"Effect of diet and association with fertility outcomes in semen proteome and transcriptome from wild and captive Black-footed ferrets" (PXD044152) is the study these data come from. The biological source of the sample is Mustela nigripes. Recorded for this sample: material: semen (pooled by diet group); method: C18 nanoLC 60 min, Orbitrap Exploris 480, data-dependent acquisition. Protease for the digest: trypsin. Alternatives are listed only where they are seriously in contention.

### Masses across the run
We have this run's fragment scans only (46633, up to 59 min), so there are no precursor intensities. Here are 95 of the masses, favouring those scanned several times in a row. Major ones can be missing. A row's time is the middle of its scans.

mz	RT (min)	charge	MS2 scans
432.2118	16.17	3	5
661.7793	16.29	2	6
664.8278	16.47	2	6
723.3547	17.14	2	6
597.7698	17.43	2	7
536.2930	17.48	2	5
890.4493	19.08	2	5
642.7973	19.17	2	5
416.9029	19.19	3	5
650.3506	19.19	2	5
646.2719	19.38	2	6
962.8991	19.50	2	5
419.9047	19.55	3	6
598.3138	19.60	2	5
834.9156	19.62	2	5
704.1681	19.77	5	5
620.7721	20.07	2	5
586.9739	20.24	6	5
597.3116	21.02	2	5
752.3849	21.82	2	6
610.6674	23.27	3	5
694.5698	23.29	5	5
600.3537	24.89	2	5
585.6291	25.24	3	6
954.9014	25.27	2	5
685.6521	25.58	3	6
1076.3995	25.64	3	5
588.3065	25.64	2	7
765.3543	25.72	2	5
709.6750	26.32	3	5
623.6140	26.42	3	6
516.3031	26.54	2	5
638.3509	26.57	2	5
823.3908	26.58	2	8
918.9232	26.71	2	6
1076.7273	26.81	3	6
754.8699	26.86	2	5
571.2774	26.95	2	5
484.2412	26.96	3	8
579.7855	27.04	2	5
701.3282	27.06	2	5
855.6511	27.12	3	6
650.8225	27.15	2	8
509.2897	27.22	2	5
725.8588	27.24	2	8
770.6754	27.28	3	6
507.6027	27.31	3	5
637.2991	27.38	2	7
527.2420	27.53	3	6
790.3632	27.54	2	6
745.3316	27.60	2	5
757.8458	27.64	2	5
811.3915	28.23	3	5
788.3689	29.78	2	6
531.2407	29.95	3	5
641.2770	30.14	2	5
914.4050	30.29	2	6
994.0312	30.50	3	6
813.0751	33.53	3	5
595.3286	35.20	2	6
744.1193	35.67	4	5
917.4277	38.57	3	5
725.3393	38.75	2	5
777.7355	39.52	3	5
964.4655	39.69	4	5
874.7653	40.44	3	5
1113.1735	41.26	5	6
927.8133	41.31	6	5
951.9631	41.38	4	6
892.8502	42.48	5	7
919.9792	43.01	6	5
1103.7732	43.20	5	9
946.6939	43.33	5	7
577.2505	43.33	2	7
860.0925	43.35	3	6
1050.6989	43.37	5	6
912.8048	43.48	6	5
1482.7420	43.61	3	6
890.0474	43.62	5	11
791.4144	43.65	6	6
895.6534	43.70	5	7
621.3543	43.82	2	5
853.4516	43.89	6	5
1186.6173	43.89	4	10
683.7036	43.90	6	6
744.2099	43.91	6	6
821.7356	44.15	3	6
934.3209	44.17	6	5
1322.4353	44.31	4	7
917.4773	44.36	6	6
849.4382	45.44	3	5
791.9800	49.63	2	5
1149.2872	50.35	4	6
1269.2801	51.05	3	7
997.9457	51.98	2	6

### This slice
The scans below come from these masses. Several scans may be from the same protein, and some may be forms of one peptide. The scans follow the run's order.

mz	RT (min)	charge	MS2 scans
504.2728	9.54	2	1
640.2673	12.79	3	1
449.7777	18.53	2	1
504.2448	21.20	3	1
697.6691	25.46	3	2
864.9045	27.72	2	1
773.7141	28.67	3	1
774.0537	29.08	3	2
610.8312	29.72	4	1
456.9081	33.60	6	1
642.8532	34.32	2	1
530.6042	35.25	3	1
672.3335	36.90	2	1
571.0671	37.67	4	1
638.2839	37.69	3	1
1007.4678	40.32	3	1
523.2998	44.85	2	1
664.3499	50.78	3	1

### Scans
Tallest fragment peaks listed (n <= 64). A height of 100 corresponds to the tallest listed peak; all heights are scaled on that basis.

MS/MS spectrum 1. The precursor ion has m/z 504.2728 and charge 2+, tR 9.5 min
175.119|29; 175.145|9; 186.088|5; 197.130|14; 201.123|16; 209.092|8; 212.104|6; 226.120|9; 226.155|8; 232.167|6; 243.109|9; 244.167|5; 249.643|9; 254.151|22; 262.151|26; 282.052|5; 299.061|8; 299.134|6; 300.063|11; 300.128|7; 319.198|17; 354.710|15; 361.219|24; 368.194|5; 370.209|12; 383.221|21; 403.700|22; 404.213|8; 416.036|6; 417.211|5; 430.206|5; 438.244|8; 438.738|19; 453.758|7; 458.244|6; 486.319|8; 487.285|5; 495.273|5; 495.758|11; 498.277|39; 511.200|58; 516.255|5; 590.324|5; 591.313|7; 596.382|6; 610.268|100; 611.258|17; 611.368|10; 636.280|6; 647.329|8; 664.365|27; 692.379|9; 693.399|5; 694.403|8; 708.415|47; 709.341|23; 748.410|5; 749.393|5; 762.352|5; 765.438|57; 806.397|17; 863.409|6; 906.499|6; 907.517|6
Proposed peptide: GGQGPLHVSR
Probability correct: 0.99
Other possibilities: -
Assigned peaks:
mz,ion
175.119,y1
243.109,b3
262.151,y2
300.128,b4
354.710,y6++
361.219,y3
383.221,y7++
417.211,b9++
438.244,y8-H2O++
438.738,y8-NH3++
495.273,precursor-H2O++
495.758,precursor-NH3++
498.277,y4
611.368,y5
647.329,b7
708.415,y6
748.410,y7-NH3
765.438,y7

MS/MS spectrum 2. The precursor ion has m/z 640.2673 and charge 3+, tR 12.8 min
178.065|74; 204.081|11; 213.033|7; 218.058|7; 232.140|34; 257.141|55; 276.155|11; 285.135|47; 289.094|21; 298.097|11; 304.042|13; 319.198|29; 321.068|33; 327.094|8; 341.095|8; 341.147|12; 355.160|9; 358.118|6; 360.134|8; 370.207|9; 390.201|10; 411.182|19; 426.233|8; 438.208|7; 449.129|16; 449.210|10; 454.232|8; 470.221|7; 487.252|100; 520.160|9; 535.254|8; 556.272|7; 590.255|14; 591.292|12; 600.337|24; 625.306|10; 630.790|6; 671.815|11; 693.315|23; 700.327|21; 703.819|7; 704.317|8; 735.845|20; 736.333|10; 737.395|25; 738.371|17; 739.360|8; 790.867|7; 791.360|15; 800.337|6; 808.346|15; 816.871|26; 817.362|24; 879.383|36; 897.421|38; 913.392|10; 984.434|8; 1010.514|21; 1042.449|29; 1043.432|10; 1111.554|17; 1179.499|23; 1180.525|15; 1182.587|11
Proposed peptide: C(+57.02)C(+57.02)QAGC(+57.02)ATIC(+57.02)HLPNEK
Probability correct: 0.90
Other possibilities: -
Assigned peaks:
mz,ion
276.155,y2
289.094,AGC(+57.02) internal
321.068,b2
341.147,PNE internal
360.134,C(+57.02)QA internal
390.201,y3
411.182,IC(+57.02)H internal
449.129,b3
449.210,y7++
454.232,LPNE internal
470.221,y4-NH3
487.252,y4
520.160,b4
556.272,y9++
600.337,y5
671.815,y11++
700.327,y12++
735.845,y13++
737.395,y6
790.867,y14-H2O++
791.360,y14-NH3++
897.421,y7
1010.514,y8
1111.554,y9
1182.587,y10

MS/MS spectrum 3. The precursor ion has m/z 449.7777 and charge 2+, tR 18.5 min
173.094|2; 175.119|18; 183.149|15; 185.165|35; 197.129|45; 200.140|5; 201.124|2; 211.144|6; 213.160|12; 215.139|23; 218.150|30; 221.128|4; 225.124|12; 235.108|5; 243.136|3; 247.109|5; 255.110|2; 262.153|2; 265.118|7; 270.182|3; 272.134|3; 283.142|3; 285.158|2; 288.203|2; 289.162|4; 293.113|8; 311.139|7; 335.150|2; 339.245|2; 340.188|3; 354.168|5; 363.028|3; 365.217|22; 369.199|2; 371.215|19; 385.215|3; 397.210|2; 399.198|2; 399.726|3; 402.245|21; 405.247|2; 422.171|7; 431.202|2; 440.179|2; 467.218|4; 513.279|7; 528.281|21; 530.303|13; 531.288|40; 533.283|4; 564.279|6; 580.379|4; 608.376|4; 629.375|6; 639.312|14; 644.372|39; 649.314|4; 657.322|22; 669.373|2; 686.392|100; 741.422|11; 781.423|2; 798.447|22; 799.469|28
Proposed peptide: VLGVQNLR
Probability correct: 0.99
Other possibilities: -
Assigned peaks:
mz,ion
175.119,y1
185.165,a2
213.160,b2
270.182,b3
288.203,y2
385.215,y3-NH3
399.198,GVQN internal
402.245,y3
513.279,y4-NH3
530.303,y4
629.375,y5
669.373,y6-NH3
686.392,y6
799.469,y7

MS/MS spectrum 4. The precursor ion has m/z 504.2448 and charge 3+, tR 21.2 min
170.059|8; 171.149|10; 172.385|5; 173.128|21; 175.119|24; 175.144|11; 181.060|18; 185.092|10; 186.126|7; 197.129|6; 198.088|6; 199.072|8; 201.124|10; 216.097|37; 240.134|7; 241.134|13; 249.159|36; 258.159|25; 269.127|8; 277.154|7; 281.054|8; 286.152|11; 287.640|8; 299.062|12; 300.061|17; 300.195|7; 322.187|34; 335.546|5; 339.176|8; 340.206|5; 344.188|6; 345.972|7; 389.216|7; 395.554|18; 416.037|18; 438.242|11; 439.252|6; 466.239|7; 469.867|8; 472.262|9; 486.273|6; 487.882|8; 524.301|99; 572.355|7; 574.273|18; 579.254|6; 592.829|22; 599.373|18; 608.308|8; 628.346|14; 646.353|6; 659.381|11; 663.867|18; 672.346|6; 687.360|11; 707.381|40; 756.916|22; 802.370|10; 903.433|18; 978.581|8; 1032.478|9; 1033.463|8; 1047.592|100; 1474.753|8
Proposed peptide: YLTTETDIHDFR
Probability correct: 0.99
Other possibilities: -
Assigned peaks:
mz,ion
175.119,y1
249.159,a2
277.154,b2
287.640,y4++
322.187,y2
344.188,y5++
574.273,y4
687.360,y5
903.433,y7
1032.478,y8

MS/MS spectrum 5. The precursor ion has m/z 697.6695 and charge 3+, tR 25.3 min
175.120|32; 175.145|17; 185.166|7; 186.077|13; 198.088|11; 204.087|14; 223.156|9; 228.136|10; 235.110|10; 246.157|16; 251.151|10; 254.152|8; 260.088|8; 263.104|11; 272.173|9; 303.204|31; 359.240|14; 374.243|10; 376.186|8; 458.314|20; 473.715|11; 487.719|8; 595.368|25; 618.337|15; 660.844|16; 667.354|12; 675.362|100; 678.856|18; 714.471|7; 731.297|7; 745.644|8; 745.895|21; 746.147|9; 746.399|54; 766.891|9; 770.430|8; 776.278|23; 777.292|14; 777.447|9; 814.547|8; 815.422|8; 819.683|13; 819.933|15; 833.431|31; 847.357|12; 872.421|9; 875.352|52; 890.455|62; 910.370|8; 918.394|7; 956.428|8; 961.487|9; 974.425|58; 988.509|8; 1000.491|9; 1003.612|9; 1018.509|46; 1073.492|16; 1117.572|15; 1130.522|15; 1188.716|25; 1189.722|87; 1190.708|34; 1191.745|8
Proposed peptide: SGDEYSHVVVGAGSAGC(+57.02)VLAR
Probability correct: 0.99
Other possibilities: -
Assigned peaks:
mz,ion
175.120,y1
228.136,VGA internal
246.157,y2
260.088,b3
359.240,y3
458.314,y4
487.719,b9++
618.337,y5
675.362,y6
746.399,y7
776.278,b7
815.422,y8-H2O
833.431,y8
847.357,a8
875.352,b8
890.455,y9
956.428,b9-H2O
961.487,y10
974.425,b9
1000.491,y11-H2O
1018.509,y11
1073.492,b10
1117.572,y12
1130.522,b11

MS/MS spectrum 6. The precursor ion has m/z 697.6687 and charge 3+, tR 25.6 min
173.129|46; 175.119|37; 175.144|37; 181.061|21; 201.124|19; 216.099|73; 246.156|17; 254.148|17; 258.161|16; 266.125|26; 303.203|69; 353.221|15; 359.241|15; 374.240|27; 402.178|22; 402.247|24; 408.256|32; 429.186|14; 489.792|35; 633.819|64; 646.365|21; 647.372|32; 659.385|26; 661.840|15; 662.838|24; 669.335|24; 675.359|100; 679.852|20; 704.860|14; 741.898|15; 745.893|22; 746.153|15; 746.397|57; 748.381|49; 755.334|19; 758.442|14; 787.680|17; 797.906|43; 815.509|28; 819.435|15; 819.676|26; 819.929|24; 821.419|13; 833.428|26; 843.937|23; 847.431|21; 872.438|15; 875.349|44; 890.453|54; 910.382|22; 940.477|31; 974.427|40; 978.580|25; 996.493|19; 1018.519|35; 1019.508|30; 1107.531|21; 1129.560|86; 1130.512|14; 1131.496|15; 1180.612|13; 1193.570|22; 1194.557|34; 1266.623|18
Same precursor as scan 5 and at about the same time. The peaks in common include scan 5's y1, y2, y3, y6, y7, y8, y9 and y11.
Proposed peptide: SGDEYSHVVVGAGSAGC(+57.02)VLAR
Probability correct: 0.99
Other possibilities: -
Assigned peaks:
mz,ion
175.119,y1
216.099,AGS internal
246.156,y2
359.241,y3
675.359,y6
746.397,y7
833.428,y8
872.438,y9-H2O
875.349,b8
890.453,y9
974.427,b9
1018.519,y11
1130.512,b11

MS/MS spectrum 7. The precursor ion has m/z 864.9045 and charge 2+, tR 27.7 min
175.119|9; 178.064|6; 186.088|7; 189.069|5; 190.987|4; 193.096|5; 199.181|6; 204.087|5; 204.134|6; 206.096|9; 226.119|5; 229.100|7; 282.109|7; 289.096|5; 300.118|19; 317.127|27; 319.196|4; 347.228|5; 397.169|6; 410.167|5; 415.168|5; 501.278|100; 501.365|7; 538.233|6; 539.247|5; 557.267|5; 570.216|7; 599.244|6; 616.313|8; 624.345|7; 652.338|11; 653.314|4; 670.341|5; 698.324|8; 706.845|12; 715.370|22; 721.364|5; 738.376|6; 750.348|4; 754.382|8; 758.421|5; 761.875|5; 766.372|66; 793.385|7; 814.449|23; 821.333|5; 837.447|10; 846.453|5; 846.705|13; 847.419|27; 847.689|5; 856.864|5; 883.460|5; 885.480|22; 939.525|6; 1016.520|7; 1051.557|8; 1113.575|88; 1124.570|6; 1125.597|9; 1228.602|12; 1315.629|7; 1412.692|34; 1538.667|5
Proposed peptide: MGQPSDPMAVVDPQTR
Probability correct: 0.99
Other possibilities: -
Assigned peaks:
mz,ion
175.119,y1
186.088,GQ internal
189.069,b2
226.119,QP internal
229.100,PM internal
282.109,PSD-H2O internal
300.118,PSD internal
317.127,b3
397.169,PSDP internal
415.168,DPMA internal
501.278,y4
616.313,y5
698.324,y13-NH3++
706.845,y13++
715.370,y6
761.875,y14-H2O++
814.449,y7
885.480,y8
1016.520,y9
1113.575,y10
1228.602,y11
1315.629,y12
1412.692,y13

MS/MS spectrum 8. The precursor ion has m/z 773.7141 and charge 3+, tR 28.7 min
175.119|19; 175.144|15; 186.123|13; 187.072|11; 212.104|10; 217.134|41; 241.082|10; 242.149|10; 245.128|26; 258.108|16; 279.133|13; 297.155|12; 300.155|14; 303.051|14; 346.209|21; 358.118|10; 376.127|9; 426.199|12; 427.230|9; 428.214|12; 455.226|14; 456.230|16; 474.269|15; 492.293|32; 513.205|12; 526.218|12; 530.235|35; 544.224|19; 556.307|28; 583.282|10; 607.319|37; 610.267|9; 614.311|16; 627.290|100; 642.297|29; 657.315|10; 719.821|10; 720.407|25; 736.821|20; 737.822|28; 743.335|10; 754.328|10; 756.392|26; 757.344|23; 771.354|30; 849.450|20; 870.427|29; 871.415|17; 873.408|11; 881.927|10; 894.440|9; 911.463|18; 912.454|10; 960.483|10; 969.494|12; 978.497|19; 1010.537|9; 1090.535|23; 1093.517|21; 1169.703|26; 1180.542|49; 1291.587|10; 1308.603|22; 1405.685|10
Proposed peptide: GKELQPGSNVQSDEEIDAFVR via the M+1 peak
Probability correct: 0.99
Other possibilities: -
Assigned peaks:
mz,ion
175.119,y1
186.123,b2
297.155,b3-H2O
300.155,IDA internal
455.226,PGSNV internal
456.230,b9++
492.293,y4
556.307,b5
583.282,PGSNVQ internal
607.319,y5
720.407,y6
849.450,y7
873.408,y16-NH3++
881.927,y16++
894.440,b9-NH3
911.463,b9
960.483,y8-H2O
978.497,y8
1010.537,b10
1093.517,y9
1180.542,y10
1291.587,y11-NH3
1308.603,y11

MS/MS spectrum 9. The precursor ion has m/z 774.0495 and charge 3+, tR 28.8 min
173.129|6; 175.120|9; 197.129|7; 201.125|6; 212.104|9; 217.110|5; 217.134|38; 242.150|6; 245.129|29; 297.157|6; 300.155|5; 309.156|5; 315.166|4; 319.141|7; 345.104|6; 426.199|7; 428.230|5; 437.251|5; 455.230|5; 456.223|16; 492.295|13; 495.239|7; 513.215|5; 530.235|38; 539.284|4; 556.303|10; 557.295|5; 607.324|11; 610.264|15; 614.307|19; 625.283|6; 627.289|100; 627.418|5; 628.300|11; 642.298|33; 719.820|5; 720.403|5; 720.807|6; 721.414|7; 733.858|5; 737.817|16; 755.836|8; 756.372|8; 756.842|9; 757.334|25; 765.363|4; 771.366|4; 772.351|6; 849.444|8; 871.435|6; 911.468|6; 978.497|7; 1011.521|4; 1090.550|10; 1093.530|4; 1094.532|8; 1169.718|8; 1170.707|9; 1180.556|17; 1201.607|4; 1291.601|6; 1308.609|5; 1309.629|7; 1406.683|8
Proposed peptide: GKELQPGSNVQSDEEIDAFVR via the M+2 peak
Probability correct: 0.95
Other possibilities: -
Assigned peaks:
mz,ion
175.120,y1
297.157,b3-H2O
315.166,b3
492.295,y4
539.284,b5-NH3
556.303,b5
607.324,y5
720.403,y6
849.444,y7
911.468,b9
978.497,y8
1093.530,y9
1094.532,y9 isotope
1180.556,y10
1291.601,y11-NH3
1308.609,y11

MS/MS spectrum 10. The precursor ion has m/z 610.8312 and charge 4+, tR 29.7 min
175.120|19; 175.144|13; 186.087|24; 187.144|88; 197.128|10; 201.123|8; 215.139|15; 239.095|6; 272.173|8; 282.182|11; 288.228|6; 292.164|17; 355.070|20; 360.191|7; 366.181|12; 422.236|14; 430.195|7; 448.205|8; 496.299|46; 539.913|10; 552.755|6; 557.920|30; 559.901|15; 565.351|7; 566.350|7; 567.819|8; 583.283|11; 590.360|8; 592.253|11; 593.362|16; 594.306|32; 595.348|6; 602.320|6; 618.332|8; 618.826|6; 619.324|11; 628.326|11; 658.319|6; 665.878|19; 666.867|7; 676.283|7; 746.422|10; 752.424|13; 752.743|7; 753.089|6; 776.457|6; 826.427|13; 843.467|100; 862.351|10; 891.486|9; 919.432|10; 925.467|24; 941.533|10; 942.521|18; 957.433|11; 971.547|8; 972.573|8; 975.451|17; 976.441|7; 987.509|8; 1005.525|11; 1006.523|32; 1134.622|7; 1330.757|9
Proposed peptide: GQPALWDKDVPVYKPGTLATQR
Probability correct: 0.90
Other possibilities: -
Assigned peaks:
mz,ion
175.120,y1
186.087,b2
282.182,PAL internal
360.191,PVY internal
422.236,y8++
567.819,y10++
618.332,b17+++
665.878,y12++
746.422,y7
752.424,y20+++
826.427,y8-NH3
843.467,y8
971.547,y9
987.509,y17++
1134.622,y10
1330.757,y12

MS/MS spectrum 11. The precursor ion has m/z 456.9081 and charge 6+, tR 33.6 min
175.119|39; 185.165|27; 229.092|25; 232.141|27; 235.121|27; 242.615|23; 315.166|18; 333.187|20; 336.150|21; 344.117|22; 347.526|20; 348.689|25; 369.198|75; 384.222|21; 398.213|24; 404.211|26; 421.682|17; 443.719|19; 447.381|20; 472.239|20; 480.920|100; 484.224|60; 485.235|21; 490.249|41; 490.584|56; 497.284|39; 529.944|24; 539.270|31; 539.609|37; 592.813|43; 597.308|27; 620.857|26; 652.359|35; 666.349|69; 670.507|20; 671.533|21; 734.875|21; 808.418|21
Proposed peptide: SRPGVPHPDIQFHFLPSQVIDHGR
Probability correct: 0.99
Other possibilities: -
Assigned peaks:
mz,ion
175.119,y1
232.141,y2
242.615,y4++
315.166,b9+++
348.689,y6++
369.198,y3
398.213,b4
404.211,y7-NH3++
472.239,b9++
484.224,y4
490.249,b13+++
490.584,b13+++ isotope
497.284,b5
539.270,b14+++
539.609,b14+++ isotope
592.813,b11++
597.308,y5
666.349,b12++
734.875,b13++
808.418,b14++

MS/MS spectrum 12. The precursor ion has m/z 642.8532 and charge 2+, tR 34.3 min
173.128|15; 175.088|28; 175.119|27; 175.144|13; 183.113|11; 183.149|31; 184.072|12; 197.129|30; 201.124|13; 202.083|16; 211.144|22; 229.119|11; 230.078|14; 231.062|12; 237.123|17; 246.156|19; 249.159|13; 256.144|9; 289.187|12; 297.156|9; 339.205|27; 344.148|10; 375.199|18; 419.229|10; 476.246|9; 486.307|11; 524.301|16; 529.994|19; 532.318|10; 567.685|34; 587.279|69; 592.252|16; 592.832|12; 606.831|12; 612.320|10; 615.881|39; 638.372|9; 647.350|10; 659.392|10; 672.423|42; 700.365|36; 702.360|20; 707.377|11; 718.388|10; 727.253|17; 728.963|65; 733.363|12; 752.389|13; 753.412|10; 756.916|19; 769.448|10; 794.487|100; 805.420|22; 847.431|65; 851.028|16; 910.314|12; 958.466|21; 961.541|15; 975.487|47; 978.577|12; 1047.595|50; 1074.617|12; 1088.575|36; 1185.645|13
Proposed peptide: VPLQFLPDEAR
Probability correct: 0.99
Other possibilities: -
Assigned peaks:
mz,ion
175.119,y1
197.129,b2
246.156,y2
339.205,PLQ internal
375.199,y3
587.279,y5
700.365,y6
847.431,y7
958.466,y8-NH3
975.487,y8
1088.575,y9

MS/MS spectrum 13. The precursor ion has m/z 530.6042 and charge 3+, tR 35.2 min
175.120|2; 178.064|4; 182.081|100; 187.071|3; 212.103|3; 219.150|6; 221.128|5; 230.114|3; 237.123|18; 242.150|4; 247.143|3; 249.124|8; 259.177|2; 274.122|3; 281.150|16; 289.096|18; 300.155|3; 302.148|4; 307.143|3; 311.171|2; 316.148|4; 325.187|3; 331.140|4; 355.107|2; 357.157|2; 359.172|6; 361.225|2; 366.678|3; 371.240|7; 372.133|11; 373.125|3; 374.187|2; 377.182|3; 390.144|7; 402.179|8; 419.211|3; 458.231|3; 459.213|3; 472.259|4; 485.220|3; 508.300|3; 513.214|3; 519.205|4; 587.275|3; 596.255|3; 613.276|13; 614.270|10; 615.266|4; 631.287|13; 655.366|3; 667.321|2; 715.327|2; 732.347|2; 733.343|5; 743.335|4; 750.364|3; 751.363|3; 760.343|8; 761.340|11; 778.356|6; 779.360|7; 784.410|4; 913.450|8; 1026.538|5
Proposed peptide: TYGELLEEFHPVR
Probability correct: 0.90
Other possibilities: -
Assigned peaks:
mz,ion
175.120,y1
237.123,a2
371.240,y3
508.300,y4
655.366,y5
784.410,y6
913.450,y7
1026.538,y8

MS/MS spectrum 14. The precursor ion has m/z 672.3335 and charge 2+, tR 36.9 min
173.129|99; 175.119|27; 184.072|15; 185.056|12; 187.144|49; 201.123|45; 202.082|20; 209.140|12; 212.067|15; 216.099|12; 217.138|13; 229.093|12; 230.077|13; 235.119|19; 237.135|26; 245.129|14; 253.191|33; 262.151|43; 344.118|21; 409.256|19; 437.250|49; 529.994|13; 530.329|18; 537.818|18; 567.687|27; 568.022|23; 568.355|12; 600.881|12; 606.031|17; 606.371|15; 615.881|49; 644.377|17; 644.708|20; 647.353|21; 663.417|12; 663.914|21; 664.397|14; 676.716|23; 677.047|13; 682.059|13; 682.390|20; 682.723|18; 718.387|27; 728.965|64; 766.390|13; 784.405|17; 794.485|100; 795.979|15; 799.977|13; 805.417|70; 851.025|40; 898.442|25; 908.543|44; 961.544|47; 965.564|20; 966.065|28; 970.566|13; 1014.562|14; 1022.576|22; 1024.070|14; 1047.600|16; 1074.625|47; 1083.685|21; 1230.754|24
Proposed peptide: unknown

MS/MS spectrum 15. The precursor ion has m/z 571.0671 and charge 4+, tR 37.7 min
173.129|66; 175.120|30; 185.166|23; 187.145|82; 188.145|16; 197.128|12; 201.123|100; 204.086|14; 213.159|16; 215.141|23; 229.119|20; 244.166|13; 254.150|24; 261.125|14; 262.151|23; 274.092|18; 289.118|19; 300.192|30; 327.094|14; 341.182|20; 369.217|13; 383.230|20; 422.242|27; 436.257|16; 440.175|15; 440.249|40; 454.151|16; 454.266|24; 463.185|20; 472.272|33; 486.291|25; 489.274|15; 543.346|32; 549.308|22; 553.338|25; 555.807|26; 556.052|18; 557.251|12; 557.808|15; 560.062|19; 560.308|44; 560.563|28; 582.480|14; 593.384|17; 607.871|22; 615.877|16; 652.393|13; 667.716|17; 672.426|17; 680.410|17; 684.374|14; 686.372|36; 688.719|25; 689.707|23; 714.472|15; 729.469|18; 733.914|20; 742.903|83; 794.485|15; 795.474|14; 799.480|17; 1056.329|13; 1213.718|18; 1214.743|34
Proposed peptide: unassigned

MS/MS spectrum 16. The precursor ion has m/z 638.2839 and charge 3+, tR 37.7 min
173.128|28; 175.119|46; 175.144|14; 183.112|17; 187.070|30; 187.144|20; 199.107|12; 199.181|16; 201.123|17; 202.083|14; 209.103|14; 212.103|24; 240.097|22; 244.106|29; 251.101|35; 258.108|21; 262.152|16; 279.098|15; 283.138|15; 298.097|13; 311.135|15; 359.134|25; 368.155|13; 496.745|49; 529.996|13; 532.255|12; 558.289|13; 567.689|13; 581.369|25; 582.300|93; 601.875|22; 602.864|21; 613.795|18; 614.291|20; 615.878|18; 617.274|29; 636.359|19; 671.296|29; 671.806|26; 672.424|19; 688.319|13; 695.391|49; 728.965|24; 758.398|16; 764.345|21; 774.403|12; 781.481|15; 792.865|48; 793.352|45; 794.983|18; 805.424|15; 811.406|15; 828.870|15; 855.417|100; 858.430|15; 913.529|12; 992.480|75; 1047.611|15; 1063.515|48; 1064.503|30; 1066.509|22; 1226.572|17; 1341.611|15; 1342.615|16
Proposed peptide: EGAAGWDYAHC(+57.02)LPYFR
Probability correct: 0.99
Other possibilities: -
Assigned peaks:
mz,ion
175.119,y1
187.070,b2
209.103,AH internal
240.097,b3-H2O
244.106,GW internal
251.101,DY-CO internal
258.108,b3
279.098,DY internal
283.138,y4-NH3++
298.097,HC(+57.02) internal
311.135,b4-H2O
359.134,GWD internal
368.155,b5-H2O
496.745,y7++
532.255,y8++
582.300,y4
613.795,y9++
671.296,y10++
695.391,y5
764.345,y11++
792.865,y12++
855.417,y6
992.480,y7
1063.515,y8
1226.572,y9
1341.611,y10
1342.615,y10 isotope

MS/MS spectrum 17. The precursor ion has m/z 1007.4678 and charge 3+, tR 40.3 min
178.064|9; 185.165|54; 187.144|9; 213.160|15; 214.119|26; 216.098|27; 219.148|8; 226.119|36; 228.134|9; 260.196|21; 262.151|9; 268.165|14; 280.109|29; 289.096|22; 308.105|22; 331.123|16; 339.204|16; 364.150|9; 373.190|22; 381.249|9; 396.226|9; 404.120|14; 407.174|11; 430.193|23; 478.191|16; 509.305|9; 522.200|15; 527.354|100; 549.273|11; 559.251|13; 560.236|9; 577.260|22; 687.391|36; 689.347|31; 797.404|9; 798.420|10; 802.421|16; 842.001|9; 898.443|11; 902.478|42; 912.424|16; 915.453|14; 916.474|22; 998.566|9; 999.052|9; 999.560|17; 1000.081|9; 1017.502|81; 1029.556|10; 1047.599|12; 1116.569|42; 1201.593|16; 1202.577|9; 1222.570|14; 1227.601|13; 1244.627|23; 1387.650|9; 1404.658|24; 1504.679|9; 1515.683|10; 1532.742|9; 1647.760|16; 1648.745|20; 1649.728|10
Proposed peptide: VNTDFPQLGLC(+57.02)QDQC(+57.02)QVDSQC(+57.02)PGLLK
Probability correct: 0.99
Other possibilities: -
Assigned peaks:
mz,ion
187.144,y3++
214.119,b2
216.098,NT internal
226.119,PQ internal
228.134,QV internal
260.196,y2
268.165,PGL internal
289.096,C(+57.02)Q internal
331.123,NTD internal
339.204,PQL internal
364.150,TDF internal
373.190,FPQ internal
381.249,PGLL internal
396.226,PQLG internal
404.120,C(+57.02)QD internal
430.193,b4
478.191,NTDF internal
509.305,PQLGL internal
527.354,y5
559.251,b5-H2O
560.236,b5-NH3
577.260,b5
687.391,y6
798.420,y7-NH3
902.478,y8
915.453,b8
1017.502,y9
1116.569,y10
1222.570,y21++
1244.627,y11
1404.658,y12
1515.683,y13-NH3

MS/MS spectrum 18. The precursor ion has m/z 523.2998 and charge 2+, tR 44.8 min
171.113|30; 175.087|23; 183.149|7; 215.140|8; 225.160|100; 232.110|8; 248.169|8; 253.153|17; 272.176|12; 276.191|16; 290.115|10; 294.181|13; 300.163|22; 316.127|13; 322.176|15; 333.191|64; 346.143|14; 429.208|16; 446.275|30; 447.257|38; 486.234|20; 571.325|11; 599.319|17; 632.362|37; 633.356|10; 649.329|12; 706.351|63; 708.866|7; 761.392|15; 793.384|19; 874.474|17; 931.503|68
Proposed peptide: IGLEWLWK via the M+1 peak
Probability correct: 0.99
Other possibilities: -
Assigned peaks:
mz,ion
171.113,b2
333.191,y2
446.275,y3
486.234,GLEW internal
571.325,a5
599.319,b5
632.362,y4
761.392,y5
874.474,y6
931.503,y7

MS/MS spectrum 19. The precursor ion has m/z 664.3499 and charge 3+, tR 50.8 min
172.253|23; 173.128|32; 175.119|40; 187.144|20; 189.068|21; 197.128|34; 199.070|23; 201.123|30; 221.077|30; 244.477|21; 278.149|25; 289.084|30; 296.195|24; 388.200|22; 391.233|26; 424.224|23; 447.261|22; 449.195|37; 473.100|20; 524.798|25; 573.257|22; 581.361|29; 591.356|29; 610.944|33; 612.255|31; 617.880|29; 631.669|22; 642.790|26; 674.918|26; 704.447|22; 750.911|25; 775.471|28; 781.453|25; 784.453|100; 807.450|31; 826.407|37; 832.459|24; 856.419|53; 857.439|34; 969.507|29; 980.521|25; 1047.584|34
Proposed peptide: none found

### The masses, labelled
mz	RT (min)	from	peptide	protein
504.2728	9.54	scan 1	GGQGPLHVSR	CHDH
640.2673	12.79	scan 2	C(+57.02)C(+57.02)QAGC(+57.02)ATIC(+57.02)HLPNEK	WAP four-disulfide core domain protein 2 (G9KXZ9)
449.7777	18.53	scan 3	VLGVQNLR	CHDH
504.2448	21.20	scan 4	YLTTETDIHDFR	CHDH
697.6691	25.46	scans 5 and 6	SGDEYSHVVVGAGSAGC(+57.02)VLAR	CHDH
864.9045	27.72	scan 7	MGQPSDPMAVVDPQTR	CHDH
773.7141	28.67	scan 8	GKELQPGSNVQSDEEIDAFVR via the M+1 peak	CHDH
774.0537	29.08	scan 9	GKELQPGSNVQSDEEIDAFVR via the M+2 peak	CHDH
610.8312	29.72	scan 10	GQPALWDKDVPVYKPGTLATQR	CHDH
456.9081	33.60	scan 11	SRPGVPHPDIQFHFLPSQVIDHGR	CHDH
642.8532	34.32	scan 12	VPLQFLPDEAR	NDUFC2
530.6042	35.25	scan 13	TYGELLEEFHPVR	NDUFC2
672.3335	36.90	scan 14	unknown	-
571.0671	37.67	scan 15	unknown	-
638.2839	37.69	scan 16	EGAAGWDYAHC(+57.02)LPYFR	CHDH
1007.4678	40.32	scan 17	VNTDFPQLGLC(+57.02)QDQC(+57.02)QVDSQC(+57.02)PGLLK	WAP four-disulfide core domain protein 2 (G9KXZ9)
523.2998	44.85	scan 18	IGLEWLWK via the M+1 peak	CHDH
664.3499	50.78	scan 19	unknown	-

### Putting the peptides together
- Scans 1, 3, 4, 5, 6, 7, 8, 9, 10, 11, 16 and 18: 10 peptides of Choline dehydrogenase (CHDH, M3YZF8, Mustela putorius). These scans cover residues 37-57, 153-168, 182-191, 364-371, 389-412, 452-463, 483-503, 518-541 and 573-594 of its 594 residues.
- Scans 2 and 17: 2 peptides of WAP four-disulfide core domain protein 2 (G9KXZ9, Mustela putorius). These scans cover residues 61-76 and 83-108 of its 123 residues.
- Scans 12 and 13: 2 peptides of NADH dehydrogenase [ubiquinone] 1 subunit C2 (NDUFC2, M3Y956, Mustela putorius). These scans cover residues 9-19 and 108-120 of its 120 residues.